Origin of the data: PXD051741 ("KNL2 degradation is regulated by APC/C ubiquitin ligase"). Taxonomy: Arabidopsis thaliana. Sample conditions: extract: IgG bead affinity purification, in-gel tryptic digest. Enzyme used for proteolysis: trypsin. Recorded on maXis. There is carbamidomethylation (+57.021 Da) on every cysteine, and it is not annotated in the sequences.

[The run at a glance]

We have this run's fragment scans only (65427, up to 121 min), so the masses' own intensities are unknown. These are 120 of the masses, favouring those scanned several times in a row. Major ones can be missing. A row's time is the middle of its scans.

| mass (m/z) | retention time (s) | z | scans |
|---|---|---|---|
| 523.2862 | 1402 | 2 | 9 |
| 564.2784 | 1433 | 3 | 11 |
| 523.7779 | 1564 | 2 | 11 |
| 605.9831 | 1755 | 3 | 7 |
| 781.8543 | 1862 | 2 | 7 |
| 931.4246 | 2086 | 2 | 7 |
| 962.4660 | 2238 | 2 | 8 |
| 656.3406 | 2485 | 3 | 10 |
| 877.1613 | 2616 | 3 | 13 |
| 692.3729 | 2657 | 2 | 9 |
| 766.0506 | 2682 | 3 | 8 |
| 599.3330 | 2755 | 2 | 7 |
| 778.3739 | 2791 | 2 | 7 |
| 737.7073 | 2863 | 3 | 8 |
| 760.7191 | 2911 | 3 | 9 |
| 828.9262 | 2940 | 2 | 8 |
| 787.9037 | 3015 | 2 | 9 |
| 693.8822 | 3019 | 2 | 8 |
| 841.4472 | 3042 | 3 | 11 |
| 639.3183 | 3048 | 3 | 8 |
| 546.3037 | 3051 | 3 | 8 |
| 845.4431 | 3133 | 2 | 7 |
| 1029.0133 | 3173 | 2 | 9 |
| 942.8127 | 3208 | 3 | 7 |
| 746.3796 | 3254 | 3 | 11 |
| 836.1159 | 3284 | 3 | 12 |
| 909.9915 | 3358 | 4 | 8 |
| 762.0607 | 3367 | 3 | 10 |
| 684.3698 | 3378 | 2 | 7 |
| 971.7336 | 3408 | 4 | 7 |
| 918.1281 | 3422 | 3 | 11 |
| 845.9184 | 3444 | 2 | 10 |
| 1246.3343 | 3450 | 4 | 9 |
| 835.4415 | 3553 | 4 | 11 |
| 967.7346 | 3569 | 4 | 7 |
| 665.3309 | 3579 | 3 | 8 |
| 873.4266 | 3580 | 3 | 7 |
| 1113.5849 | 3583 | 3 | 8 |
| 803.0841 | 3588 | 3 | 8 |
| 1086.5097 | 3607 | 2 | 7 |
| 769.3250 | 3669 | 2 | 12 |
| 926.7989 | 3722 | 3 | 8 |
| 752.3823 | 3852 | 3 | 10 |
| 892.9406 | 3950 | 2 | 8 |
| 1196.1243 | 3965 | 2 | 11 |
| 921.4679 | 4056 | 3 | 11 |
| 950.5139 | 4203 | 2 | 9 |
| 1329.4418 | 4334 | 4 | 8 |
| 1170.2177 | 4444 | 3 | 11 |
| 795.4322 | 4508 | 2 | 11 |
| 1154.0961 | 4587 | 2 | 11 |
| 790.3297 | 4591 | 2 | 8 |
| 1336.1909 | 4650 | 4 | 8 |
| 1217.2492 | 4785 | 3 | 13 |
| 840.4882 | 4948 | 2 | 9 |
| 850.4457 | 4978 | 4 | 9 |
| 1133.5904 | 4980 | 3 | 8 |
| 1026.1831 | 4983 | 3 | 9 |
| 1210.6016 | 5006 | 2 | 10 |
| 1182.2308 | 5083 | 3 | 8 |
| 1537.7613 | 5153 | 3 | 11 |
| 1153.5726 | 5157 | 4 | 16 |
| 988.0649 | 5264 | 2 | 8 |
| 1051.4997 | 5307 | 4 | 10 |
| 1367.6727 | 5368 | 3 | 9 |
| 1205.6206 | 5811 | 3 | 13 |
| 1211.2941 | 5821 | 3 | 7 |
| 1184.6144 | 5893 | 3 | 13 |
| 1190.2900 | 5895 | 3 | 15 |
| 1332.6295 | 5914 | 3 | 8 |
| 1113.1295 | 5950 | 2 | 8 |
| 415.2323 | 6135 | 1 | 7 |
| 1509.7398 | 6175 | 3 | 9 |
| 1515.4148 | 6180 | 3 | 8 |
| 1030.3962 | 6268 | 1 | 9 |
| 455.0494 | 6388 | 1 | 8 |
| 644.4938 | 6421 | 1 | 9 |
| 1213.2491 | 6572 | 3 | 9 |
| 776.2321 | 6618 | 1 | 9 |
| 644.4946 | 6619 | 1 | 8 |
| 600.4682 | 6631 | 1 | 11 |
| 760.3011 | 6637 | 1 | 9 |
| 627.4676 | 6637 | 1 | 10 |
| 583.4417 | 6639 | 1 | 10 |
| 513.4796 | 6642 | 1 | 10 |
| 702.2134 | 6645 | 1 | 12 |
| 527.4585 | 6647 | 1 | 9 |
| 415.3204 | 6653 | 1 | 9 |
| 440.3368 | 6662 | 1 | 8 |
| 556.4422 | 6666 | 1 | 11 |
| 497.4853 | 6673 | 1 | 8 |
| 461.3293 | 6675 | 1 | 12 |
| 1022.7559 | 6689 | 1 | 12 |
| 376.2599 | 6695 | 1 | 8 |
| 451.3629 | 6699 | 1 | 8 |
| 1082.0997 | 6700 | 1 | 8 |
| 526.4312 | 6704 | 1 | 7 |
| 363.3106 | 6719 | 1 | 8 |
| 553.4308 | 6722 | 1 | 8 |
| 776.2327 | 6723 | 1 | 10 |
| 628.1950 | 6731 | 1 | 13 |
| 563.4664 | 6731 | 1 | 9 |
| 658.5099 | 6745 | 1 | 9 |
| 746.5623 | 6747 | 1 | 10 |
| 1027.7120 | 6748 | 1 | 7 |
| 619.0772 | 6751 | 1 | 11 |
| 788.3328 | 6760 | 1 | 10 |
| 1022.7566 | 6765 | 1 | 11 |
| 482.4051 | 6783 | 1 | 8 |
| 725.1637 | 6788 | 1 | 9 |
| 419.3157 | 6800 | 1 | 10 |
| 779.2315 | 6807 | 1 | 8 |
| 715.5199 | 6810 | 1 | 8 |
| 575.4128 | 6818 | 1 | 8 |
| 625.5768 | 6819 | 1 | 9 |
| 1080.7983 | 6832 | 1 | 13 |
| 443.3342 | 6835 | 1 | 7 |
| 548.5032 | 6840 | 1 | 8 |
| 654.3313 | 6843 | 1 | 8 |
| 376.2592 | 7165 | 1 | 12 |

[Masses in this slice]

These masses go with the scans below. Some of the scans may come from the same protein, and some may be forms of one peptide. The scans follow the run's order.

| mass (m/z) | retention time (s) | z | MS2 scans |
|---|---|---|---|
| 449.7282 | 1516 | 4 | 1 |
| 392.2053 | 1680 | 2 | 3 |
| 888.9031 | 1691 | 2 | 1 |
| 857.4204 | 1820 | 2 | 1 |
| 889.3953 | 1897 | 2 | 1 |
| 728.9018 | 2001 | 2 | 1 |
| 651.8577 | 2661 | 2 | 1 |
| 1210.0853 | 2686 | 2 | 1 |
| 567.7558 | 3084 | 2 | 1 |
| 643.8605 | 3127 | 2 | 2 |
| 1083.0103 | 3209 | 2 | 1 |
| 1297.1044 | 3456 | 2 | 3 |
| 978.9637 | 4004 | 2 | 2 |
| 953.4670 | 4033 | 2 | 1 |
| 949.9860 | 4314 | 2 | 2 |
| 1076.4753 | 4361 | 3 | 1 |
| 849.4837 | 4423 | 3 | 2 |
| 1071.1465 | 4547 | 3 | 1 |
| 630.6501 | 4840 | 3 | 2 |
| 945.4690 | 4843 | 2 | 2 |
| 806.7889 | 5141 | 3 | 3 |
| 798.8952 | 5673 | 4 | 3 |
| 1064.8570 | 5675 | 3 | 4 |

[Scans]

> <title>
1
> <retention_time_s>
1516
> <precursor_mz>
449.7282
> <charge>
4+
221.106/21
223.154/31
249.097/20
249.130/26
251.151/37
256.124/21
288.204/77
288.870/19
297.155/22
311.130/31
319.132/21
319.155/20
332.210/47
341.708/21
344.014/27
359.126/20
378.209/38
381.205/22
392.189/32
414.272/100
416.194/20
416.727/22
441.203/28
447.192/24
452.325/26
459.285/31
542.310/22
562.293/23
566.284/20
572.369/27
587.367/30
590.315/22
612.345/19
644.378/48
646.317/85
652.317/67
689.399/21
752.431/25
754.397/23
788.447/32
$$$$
Matches:
- HIVHIYSYHGGEDLR, probability 60%
- something unlisted, probability 40%
Source protein: Topless-related protein 4 (TPR4, Q27GK7), if the peptide is right
Peak annotations: a2 223.154, b2 251.151, y2 288.204, b3-H2O 332.210, y7++ 392.189, b7-H2O++ 416.727, y6 646.317

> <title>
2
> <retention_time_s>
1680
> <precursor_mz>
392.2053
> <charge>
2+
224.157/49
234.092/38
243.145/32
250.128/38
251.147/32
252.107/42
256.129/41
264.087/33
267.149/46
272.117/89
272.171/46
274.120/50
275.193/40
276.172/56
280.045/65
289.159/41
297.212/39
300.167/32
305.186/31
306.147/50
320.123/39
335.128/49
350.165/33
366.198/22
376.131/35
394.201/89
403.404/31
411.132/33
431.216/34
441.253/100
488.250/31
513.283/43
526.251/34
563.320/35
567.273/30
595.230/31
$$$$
Matches: no reliable match

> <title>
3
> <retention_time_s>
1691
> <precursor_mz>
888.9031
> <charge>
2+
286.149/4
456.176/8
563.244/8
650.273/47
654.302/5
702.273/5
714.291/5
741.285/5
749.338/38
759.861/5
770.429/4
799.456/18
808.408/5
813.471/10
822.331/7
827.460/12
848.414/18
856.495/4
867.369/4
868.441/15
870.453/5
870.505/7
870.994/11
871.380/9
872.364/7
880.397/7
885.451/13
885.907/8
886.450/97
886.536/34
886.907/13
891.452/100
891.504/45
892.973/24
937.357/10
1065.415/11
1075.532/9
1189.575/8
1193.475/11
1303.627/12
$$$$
Matches:
- EESGANNGGLVVSGDESR, probability 90%
Source protein: DNA gyrase subunit A, chloroplastic/mitochondrial (GYRA, Q9CAF6)
Peak annotations: b5-H2O 456.176, y5 563.244, y6 650.273, b7 702.273, b8-H2O 741.285, y7 749.338, y16++ 759.861, y8 848.414, prec-NH3++ 880.397, y11 1075.532, y12 1189.575, y13 1303.627

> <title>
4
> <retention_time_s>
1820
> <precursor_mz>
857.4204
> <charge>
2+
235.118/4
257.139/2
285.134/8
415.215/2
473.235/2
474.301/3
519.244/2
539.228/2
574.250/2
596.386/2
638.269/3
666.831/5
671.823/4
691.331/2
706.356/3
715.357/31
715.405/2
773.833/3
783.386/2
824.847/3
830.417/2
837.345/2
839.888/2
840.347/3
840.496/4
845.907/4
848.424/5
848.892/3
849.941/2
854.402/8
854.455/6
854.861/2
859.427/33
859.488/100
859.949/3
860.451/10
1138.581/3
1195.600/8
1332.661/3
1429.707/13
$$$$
Matches:
- FHPHGDTAVYDSLVR, probability 90%
Source protein: DNA gyrase subunit A, chloroplastic/mitochondrial (GYRA, Q9CAF6)
Peak annotations: a2 257.139, b2 285.134, y4 474.301, b4 519.244, y12++ 666.831, y13-H2O++ 706.356, y13++ 715.357, prec-H2O++ 848.424, prec-NH3++ 848.892, y10 1138.581, y11 1195.600, y12 1332.661, y13 1429.707

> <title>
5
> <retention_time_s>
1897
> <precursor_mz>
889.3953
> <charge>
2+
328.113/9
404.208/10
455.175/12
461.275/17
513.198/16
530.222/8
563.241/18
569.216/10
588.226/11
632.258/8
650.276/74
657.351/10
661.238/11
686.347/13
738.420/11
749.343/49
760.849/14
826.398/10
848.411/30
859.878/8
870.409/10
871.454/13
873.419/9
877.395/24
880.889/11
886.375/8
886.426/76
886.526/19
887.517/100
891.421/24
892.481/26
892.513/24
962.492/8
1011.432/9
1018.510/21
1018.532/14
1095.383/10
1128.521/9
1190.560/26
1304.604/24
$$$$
Compared with scan 3, this peptide measures about 0.98 Da heavier. Recurring here: that scan's y5, y6, y7 and y8. Moved by the same mass: that scan's y12 to 1190.560, y13 to 1304.604.
Matches:
- EESGANN(+0.98)GGLVVSGDESR, probability 85%
- something unlisted, probability 15%
Source protein: DNA gyrase subunit A, chloroplastic/mitochondrial (GYRA, Q9CAF6)
Peak annotations: b3-H2O 328.113, y5 563.241, b6 588.226, y6-H2O 632.258, y6 650.276, y7 749.343, y8 848.411, prec-NH3++ 880.889, b11-H2O 1011.432, y10 1018.510, b12 1128.521, y12 1190.560, y13 1304.604

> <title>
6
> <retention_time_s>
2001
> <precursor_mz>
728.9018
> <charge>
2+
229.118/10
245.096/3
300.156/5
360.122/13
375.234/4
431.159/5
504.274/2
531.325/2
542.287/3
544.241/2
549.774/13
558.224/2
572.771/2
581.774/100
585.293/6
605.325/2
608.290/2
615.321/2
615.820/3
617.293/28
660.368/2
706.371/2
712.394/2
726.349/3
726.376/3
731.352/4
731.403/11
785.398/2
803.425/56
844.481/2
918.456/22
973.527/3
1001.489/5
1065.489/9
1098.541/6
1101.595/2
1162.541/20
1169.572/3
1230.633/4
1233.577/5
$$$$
Matches:
- LIEQEAIELKDR, probability 90%
Source protein: DNA gyrase subunit A, chloroplastic/mitochondrial (GYRA, Q9CAF6)
Peak annotations: y4 531.325, y10++ 615.820, y5 660.368, y7 844.481, y8 973.527, y9 1101.595, y10 1230.633

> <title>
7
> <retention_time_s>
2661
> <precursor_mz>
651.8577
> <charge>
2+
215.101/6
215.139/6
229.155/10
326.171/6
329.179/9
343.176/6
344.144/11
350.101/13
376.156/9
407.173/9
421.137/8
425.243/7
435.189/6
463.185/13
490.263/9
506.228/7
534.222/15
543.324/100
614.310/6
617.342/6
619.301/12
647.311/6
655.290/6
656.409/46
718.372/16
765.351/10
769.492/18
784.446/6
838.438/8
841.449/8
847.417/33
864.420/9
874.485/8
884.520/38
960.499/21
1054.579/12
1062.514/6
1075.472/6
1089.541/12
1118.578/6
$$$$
Matches:
- IASM(+15.99)DIIPASLR, probability 90%
Source protein: DNA gyrase subunit A, chloroplastic/mitochondrial (GYRA, Q9CAF6)
Peak annotations: int SM(+15.99)D 350.101, int ASM(+15.99)D 421.137, int SM(+15.99)DI 463.185, a5 506.228, b5 534.222, y5 543.324, b6 647.311, y6 656.409, y7 769.492, y8 884.520, y10 1118.578

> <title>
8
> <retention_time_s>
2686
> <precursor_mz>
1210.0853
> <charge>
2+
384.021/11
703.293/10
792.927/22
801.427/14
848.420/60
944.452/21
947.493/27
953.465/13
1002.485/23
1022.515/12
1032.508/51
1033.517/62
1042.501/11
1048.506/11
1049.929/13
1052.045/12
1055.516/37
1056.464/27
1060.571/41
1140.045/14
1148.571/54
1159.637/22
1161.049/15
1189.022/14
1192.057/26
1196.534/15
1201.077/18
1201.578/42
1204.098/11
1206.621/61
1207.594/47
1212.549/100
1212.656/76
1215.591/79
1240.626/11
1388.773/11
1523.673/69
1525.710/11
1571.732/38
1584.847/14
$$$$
Matches:
- SLAEDGESDEQVVLVSQSGTVNR, probability 60%
- something unlisted, probability 40%
Source protein: DNA gyrase subunit A, chloroplastic/mitochondrial (GYRA, Q9CAF6), if the peptide is right
Peak annotations: y8 848.420, y9 947.493, y10 1060.571, y11 1159.637, prec-H2O++ 1201.077, prec-NH3++ 1201.578, b15 1571.732

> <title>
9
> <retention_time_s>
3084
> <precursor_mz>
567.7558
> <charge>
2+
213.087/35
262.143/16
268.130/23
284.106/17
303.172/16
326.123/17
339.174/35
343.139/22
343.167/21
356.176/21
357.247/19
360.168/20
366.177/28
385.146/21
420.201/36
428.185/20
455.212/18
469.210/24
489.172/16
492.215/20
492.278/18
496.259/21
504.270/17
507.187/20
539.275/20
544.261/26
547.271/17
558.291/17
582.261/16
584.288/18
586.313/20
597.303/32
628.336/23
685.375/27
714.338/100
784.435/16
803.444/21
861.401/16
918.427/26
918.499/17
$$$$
Matches:
- ESGFFFNMR, probability 98%
Source protein: Topless-related protein 4 (TPR4, Q27GK7)
Peak annotations: y3 420.201, y5 714.338, y6 861.401, y7 918.427

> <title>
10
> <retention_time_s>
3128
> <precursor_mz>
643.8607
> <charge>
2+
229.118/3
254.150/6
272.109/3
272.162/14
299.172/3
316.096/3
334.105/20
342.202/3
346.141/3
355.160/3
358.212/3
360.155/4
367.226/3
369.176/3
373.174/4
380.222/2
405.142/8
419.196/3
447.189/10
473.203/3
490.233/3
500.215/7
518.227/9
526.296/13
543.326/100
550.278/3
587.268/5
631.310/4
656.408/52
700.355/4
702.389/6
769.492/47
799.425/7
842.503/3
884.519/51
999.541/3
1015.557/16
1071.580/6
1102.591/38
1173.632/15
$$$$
Compared with scan 7, this peptide measures about 15.99 Da lighter. Shared peaks include that scan's y5, y6, y7 and y8. Moved by the same mass: scan 7's b5 to 518.227, b6 to 631.310, y10 to 1102.591.
Matches:
- IASMDIIPASLR, probability 99%
Source protein: DNA gyrase subunit A, chloroplastic/mitochondrial (GYRA, Q9CAF6)
Peak annotations: int DI 229.118, b3-H2O 254.150, b3 272.162, int SMD-H2O 316.096, int SMD 334.105, int DII 342.202, y3-NH3 358.212, int MDI 360.155, int ASMD 405.142, int SMDI 447.189, a5 490.233, b5-H2O 500.215, b5 518.227, y5-NH3 526.296, y5 543.326, b6 631.310, y6 656.408, y7 769.492, y8 884.519, y9 1015.557, y10 1102.591, y11 1173.632

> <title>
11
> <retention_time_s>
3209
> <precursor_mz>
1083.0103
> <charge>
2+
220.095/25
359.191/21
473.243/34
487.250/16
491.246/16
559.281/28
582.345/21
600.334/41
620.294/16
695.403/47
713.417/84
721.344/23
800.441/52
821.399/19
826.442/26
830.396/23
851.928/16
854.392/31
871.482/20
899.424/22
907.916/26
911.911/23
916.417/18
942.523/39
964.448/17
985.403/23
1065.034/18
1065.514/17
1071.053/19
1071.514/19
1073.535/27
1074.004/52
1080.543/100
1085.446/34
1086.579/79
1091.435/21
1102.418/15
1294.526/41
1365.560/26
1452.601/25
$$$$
Matches:
- IQSASLISAADEEETEGTLSN, probability 99%
Source protein: DNA gyrase subunit A, chloroplastic/mitochondrial (GYRA, Q9CAF6)
Peak annotations: y2 220.095, int SASL 359.191, b5 487.250, y5 491.246, b6 600.334, y6 620.294, b7-H2O 695.403, b7 713.417, y7 721.344, b8 800.441, b9 871.482, b10 942.523, prec-H2O++ 1074.004, y10-NH3 1091.435, y12 1294.526, y13 1365.560, y14 1452.601

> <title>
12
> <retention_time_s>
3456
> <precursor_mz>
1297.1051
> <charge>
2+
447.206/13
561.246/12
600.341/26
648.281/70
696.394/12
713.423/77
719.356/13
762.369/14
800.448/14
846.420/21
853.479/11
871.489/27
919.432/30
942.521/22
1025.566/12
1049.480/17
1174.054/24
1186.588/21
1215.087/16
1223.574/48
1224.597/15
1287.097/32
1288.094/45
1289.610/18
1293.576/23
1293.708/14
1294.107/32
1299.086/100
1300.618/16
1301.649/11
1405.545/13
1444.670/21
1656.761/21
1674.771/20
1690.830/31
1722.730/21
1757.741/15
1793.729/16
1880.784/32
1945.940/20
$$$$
Against scan 11, the neutral mass is about 428.19 Da heavier. The peaks in common include that scan's b6, b7, b8, b9 and b10. Moved by the same mass: scan 11's y2 to 648.281 (y6 here), y5 to 919.432 (y9 here), y12 to 1722.730 (y16 here), y13 to 1793.729 (y17 here), y14 to 1880.784 (y18 here).
Matches:
- IQSASLISAADEEETEGTLSNEAVE, probability 90%
Source protein: DNA gyrase subunit A, chloroplastic/mitochondrial (GYRA, Q9CAF6)
Peak annotations: y4 447.206, y5 561.246, b6 600.341, y6 648.281, b7-NH3 696.394, b7 713.423, b8 800.448, b9-H2O 853.479, b9 871.489, y9 919.432, b10 942.521, b12 1186.588, prec-H2O++ 1288.094, b14 1444.670, b16-H2O 1656.761, b16 1674.771, y16 1722.730, y17 1793.729, y18 1880.784, b19 1945.940

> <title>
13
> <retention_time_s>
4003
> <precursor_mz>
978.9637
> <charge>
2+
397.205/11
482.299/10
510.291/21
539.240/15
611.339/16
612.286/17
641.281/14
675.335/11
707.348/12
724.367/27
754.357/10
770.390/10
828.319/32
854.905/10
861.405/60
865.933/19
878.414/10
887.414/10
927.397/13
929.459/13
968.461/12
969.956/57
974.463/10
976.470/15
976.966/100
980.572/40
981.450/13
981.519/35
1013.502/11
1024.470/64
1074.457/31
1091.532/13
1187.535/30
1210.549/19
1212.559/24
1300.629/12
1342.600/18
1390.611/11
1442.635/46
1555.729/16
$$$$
Matches:
- QSTGPWLLFVCEN(+0.98)GYGK, probability 70%
- something unlisted, probability 30%
Source protein: DNA gyrase subunit A, chloroplastic/mitochondrial (GYRA, Q9CAF6), if the peptide is right
Peak annotations: y5 539.240, b7 770.390, y7 828.319, y8 927.397, prec-H2O++ 969.956, b9-NH3 1013.502, y9 1074.457, y10 1187.535, y11 1300.629

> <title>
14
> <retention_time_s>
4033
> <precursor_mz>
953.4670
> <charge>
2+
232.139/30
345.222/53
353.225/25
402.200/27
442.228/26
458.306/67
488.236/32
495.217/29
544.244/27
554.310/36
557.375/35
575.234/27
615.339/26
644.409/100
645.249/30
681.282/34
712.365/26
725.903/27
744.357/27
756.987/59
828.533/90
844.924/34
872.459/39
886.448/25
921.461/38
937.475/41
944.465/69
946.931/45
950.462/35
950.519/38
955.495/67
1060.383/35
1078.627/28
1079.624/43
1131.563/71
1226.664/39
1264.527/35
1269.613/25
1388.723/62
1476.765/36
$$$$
Matches:
- EATESYM(+15.99)SYALSVLLGR, probability 99%
Source protein: DNA gyrase subunit A, chloroplastic/mitochondrial (GYRA, Q9CAF6)
Peak annotations: y2 232.139, y3 345.222, y4 458.306, y5 557.375, y6 644.409, b6 681.282, y8 828.533, y15-NH3++ 844.924, prec-CH4SO++ 921.461, prec-H2O++ 944.465, b9-H2O 1060.383, y10 1078.627, y12 1388.723

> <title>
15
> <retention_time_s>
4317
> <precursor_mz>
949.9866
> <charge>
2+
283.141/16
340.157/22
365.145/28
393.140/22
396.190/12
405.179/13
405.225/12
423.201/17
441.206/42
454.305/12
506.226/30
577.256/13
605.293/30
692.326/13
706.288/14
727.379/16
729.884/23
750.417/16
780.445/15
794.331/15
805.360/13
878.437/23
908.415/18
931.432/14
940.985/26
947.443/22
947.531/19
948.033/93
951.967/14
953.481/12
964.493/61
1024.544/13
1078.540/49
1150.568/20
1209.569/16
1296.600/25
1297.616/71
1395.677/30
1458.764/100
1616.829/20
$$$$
Matches:
- (+26.02)-NAAGTPLVQILSMSEGER, probability 40%
- something unlisted, probability 60%
Source protein: DNA gyrase subunit A, chloroplastic/mitochondrial (GYRA, Q9CAF6), if the peptide is right
Peak annotations: b3 283.141, b4 340.157, b5-H2O 423.201, b5 441.206, int LVQI 454.305, y5 577.256, y13++ 729.884, b8 750.417, y8 908.415, prec-H2O++ 940.985, y13 1458.764, y15 1616.829

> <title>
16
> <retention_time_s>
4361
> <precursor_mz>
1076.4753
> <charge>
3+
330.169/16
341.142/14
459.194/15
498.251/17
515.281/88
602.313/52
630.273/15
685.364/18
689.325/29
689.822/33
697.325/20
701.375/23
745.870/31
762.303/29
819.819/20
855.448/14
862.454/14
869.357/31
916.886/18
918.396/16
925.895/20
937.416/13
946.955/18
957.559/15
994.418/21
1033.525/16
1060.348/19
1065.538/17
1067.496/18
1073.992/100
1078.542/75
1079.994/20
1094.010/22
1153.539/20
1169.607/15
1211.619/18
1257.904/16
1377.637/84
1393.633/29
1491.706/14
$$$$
Matches:
- SM(+15.99)LEDSDSGDLEDIDVIPNEEMLMAVSEK, probability 60%
- something unlisted, probability 40%
Source protein: DNA gyrase subunit A, chloroplastic/mitochondrial (GYRA, Q9CAF6), if the peptide is right
Peak annotations: b4-H2O 459.194, y5-H2O 515.281, y12++ 689.325, y12++ 13C 689.822, y13++ 745.870, y12 1377.637

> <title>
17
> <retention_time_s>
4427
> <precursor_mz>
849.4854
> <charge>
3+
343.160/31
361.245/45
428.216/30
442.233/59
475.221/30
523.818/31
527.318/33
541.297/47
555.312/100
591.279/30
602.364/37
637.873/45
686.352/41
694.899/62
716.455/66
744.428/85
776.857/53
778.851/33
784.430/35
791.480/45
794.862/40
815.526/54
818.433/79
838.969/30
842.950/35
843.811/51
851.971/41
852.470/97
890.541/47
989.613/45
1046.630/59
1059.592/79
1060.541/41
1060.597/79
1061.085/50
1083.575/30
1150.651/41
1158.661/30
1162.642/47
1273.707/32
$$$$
Matches:
- KHIIEGIVVGLDNVDEVIELITK, probability 90%
Source protein: DNA gyrase subunit A, chloroplastic/mitochondrial (GYRA, Q9CAF6)
Peak annotations: int LDN 343.160, y3 361.245, int LDNV 442.233, b10++ 523.818, b12++ 637.873, b13++ 694.899, y6 716.455, b14++ 744.428, b7 791.480, y7 815.526, prec-NH3+++ 843.811, b8 890.541, b9 989.613, b10 1046.630, y9 1059.592, y9 13C 1060.597, y10 1158.661

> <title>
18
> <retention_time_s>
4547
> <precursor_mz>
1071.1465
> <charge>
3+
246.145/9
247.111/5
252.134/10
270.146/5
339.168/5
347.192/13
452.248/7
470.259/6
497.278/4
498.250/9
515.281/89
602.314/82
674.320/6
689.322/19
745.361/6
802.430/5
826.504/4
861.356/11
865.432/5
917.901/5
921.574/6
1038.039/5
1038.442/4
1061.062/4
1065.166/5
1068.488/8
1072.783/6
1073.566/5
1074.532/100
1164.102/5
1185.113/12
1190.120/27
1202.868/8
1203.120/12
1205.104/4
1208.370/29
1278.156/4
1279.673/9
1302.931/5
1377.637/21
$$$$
Matches:
- SMLEDSDSGDLEDIDVIPNEEMLMAVSEK, probability 60%
- something unlisted, probability 40%
Source protein: DNA gyrase subunit A, chloroplastic/mitochondrial (GYRA, Q9CAF6), if the peptide is right
Peak annotations: y5-H2O 515.281, y12++ 689.322, y12 1377.637

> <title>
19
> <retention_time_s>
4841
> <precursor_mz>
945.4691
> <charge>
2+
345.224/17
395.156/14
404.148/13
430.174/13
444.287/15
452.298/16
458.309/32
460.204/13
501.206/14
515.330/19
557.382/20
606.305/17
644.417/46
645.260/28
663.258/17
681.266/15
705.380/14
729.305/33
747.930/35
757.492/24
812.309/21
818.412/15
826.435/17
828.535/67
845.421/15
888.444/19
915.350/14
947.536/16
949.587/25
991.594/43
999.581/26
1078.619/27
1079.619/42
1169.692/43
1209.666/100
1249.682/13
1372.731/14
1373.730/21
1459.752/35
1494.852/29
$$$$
Compared with scan 14, the neutral mass is about 16.00 Da lighter. The peaks in common include that scan's b6, y3, y4, y5, y6, y8 and y10. Shifted by that mass: that scan's y12 to 1372.731.
Matches:
- EATESYMSYALSVLLGR, probability 99%
Source protein: DNA gyrase subunit A, chloroplastic/mitochondrial (GYRA, Q9CAF6)
Peak annotations: y3 345.224, y4 458.309, y5 557.382, y6 644.417, b6-H2O 663.258, b6 681.266, y7 757.492, b7 812.309, y8 828.535, y15++ 845.421, y9 991.594, y10 1078.619, y11 1209.666, y12 1372.731, y12 13C 1373.730, y13 1459.752

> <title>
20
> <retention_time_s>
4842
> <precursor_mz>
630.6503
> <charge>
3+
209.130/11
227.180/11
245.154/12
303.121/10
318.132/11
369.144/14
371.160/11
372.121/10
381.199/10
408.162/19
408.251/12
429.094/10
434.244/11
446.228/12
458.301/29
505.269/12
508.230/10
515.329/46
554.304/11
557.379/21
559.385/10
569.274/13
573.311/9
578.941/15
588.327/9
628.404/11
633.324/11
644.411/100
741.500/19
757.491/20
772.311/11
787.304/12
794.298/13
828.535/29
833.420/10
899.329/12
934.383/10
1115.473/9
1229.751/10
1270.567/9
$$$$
Same neutral mass as scan 19, in a different charge state and at about the same time. The peaks in common include that scan's y4, y5, y6, y7 and y8.
Matches:
- EATESYMSYALSVLLGR, probability 90%
Source protein: DNA gyrase subunit A, chloroplastic/mitochondrial (GYRA, Q9CAF6)
Peak annotations: int TES 318.132, y4 458.301, y5 557.379, y6 644.411, y7 757.491, b7-H2O 794.298, y8 828.535, b8 899.329

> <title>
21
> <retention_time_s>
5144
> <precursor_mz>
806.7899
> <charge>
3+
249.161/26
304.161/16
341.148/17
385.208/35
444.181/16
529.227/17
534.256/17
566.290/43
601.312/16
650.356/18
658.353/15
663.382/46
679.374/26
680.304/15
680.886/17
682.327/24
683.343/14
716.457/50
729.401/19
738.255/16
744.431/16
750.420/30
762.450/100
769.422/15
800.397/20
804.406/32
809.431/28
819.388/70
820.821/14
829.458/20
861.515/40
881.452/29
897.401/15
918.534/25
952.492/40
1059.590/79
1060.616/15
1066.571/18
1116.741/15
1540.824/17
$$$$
Relative to scan 17, this peptide measures about 128.09 Da lighter. Shared peaks include that scan's y6 and y9. Shifted by that mass: scan 17's b7 to 663.382 (b6 here), b8 to 762.450 (b7 here), b9 to 861.515 (b8 here), b10 to 918.534 (b9 here).
Matches:
- HIIEGIVVGLDNVDEVIELITK, probability 90%
Source protein: DNA gyrase subunit A, chloroplastic/mitochondrial (GYRA, Q9CAF6)
Peak annotations: int VGLD 385.208, b6 663.382, y6 716.457, b7-H2O 744.431, b7 762.450, b8 861.515, b9 918.534, y9 1059.590, y14-NH3 1540.824

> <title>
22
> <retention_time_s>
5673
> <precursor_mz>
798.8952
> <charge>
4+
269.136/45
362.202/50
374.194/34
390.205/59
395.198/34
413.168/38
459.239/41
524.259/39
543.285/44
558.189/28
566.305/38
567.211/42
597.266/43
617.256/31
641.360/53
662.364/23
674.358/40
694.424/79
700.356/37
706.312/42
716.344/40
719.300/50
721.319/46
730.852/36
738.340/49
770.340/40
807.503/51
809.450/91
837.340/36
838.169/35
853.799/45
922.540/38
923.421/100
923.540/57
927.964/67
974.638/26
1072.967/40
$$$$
Matches:
- LDPLAEAVLLSDLDQDTVDFVANFDNSQK, probability 60%
- something unlisted, probability 40%
Source protein: DNA gyrase subunit A, chloroplastic/mitochondrial (GYRA, Q9CAF6), if the peptide is right
Peak annotations: y3 362.202, y6-NH3 721.319, y6 738.340, b8 809.450, b9 922.540, y8 923.421

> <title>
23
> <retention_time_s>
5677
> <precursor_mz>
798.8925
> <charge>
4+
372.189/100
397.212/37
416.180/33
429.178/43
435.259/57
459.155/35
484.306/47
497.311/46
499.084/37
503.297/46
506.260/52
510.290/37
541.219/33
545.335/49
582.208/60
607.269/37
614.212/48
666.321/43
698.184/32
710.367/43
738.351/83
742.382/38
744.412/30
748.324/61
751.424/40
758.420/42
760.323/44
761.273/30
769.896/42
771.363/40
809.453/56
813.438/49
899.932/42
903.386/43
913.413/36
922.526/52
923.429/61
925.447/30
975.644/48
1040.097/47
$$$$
Matches:
- LDPLAEAVLLSDLDQDTVDFVANFDNSQK, probability 60%
- something unlisted, probability 40%
Source protein: DNA gyrase subunit A, chloroplastic/mitochondrial (GYRA, Q9CAF6), if the peptide is right
Peak annotations: int DPLA 397.212, b5 510.290, b7 710.367, y6 738.351, b8 809.453, y16-NH3++ 913.413, b9 922.526, y8 923.429

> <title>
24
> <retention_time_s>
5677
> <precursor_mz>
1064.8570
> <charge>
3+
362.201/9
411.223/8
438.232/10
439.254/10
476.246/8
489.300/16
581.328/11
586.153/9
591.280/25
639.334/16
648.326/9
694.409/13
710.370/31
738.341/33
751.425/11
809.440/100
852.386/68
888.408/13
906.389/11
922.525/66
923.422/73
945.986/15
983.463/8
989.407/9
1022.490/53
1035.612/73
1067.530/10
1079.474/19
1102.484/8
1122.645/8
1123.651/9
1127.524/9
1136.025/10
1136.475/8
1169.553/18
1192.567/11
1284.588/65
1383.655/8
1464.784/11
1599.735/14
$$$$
Matches:
- LDPLAEAVLLSDLDQDTVDFVANFDNSQK, probability 99%
Source protein: DNA gyrase subunit A, chloroplastic/mitochondrial (GYRA, Q9CAF6)
Peak annotations: y3 362.201, int PLAE 411.223, b4 439.254, y4 476.246, int PLAEAV 581.328, b6 639.334, b7 710.370, y6 738.341, b8 809.440, y7 852.386, y8-NH3 906.389, b9 922.525, y8 923.422, y9 1022.490, b10 1035.612, y19++ 1079.474, b11 1122.645, b11 13C 1123.651, y20++ 1136.025, y10 1169.553, y21++ 1192.567, y11 1284.588, y12 1383.655, y14 1599.735

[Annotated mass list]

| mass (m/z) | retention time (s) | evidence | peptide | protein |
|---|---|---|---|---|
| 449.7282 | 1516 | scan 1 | HIVHIYSYHGGEDLR (uncertain) | TPR4, if the peptide is right |
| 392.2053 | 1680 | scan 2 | unlabelled | - |
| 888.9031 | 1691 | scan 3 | EESGANNGGLVVSGDESR | GYRA |
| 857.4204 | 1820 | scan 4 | FHPHGDTAVYDSLVR | GYRA |
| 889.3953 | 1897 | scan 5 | EESGANN(+0.98)GGLVVSGDESR | GYRA |
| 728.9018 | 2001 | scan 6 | LIEQEAIELKDR | GYRA |
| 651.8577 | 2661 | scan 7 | IASM(+15.99)DIIPASLR | GYRA |
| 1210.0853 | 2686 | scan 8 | SLAEDGESDEQVVLVSQSGTVNR (uncertain) | GYRA, if the peptide is right |
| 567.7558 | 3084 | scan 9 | ESGFFFNMR | TPR4 |
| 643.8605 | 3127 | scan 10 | IASMDIIPASLR | GYRA |
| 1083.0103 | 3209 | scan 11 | IQSASLISAADEEETEGTLSN | GYRA |
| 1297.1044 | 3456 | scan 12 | IQSASLISAADEEETEGTLSNEAVE | GYRA |
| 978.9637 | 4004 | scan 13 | QSTGPWLLFVCEN(+0.98)GYGK (uncertain) | GYRA, if the peptide is right |
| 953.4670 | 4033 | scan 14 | EATESYM(+15.99)SYALSVLLGR | GYRA |
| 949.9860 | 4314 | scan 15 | (+26.02)-NAAGTPLVQILSMSEGER (only a guess) | GYRA, if the peptide is right |
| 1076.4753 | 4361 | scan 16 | SM(+15.99)LEDSDSGDLEDIDVIPNEEMLMAVSEK (uncertain) | GYRA, if the peptide is right |
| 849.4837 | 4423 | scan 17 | KHIIEGIVVGLDNVDEVIELITK | GYRA |
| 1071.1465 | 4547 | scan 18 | SMLEDSDSGDLEDIDVIPNEEMLMAVSEK (uncertain) | GYRA, if the peptide is right |
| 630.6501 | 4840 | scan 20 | EATESYMSYALSVLLGR | GYRA |
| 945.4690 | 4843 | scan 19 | EATESYMSYALSVLLGR | GYRA |
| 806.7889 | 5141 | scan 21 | HIIEGIVVGLDNVDEVIELITK | GYRA |
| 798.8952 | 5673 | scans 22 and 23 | LDPLAEAVLLSDLDQDTVDFVANFDNSQK (uncertain) | GYRA, if the peptide is right |
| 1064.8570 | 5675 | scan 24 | LDPLAEAVLLSDLDQDTVDFVANFDNSQK | GYRA |

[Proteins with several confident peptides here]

- Scans 3, 4, 5, 6, 7, 10, 11, 12, 14, 17, 19, 20, 21 and 24: 10 peptides of DNA gyrase subunit A, chloroplastic/mitochondrial (GYRA, Q9CAF6). These scans cover residues 83-100, 109-125, 170-184, 220-248, 472-494, 562-573, 794-805 and 922-946 of its 950 residues. Scans 8, 13, 15, 16, 18, 22 and 23 may belong here too.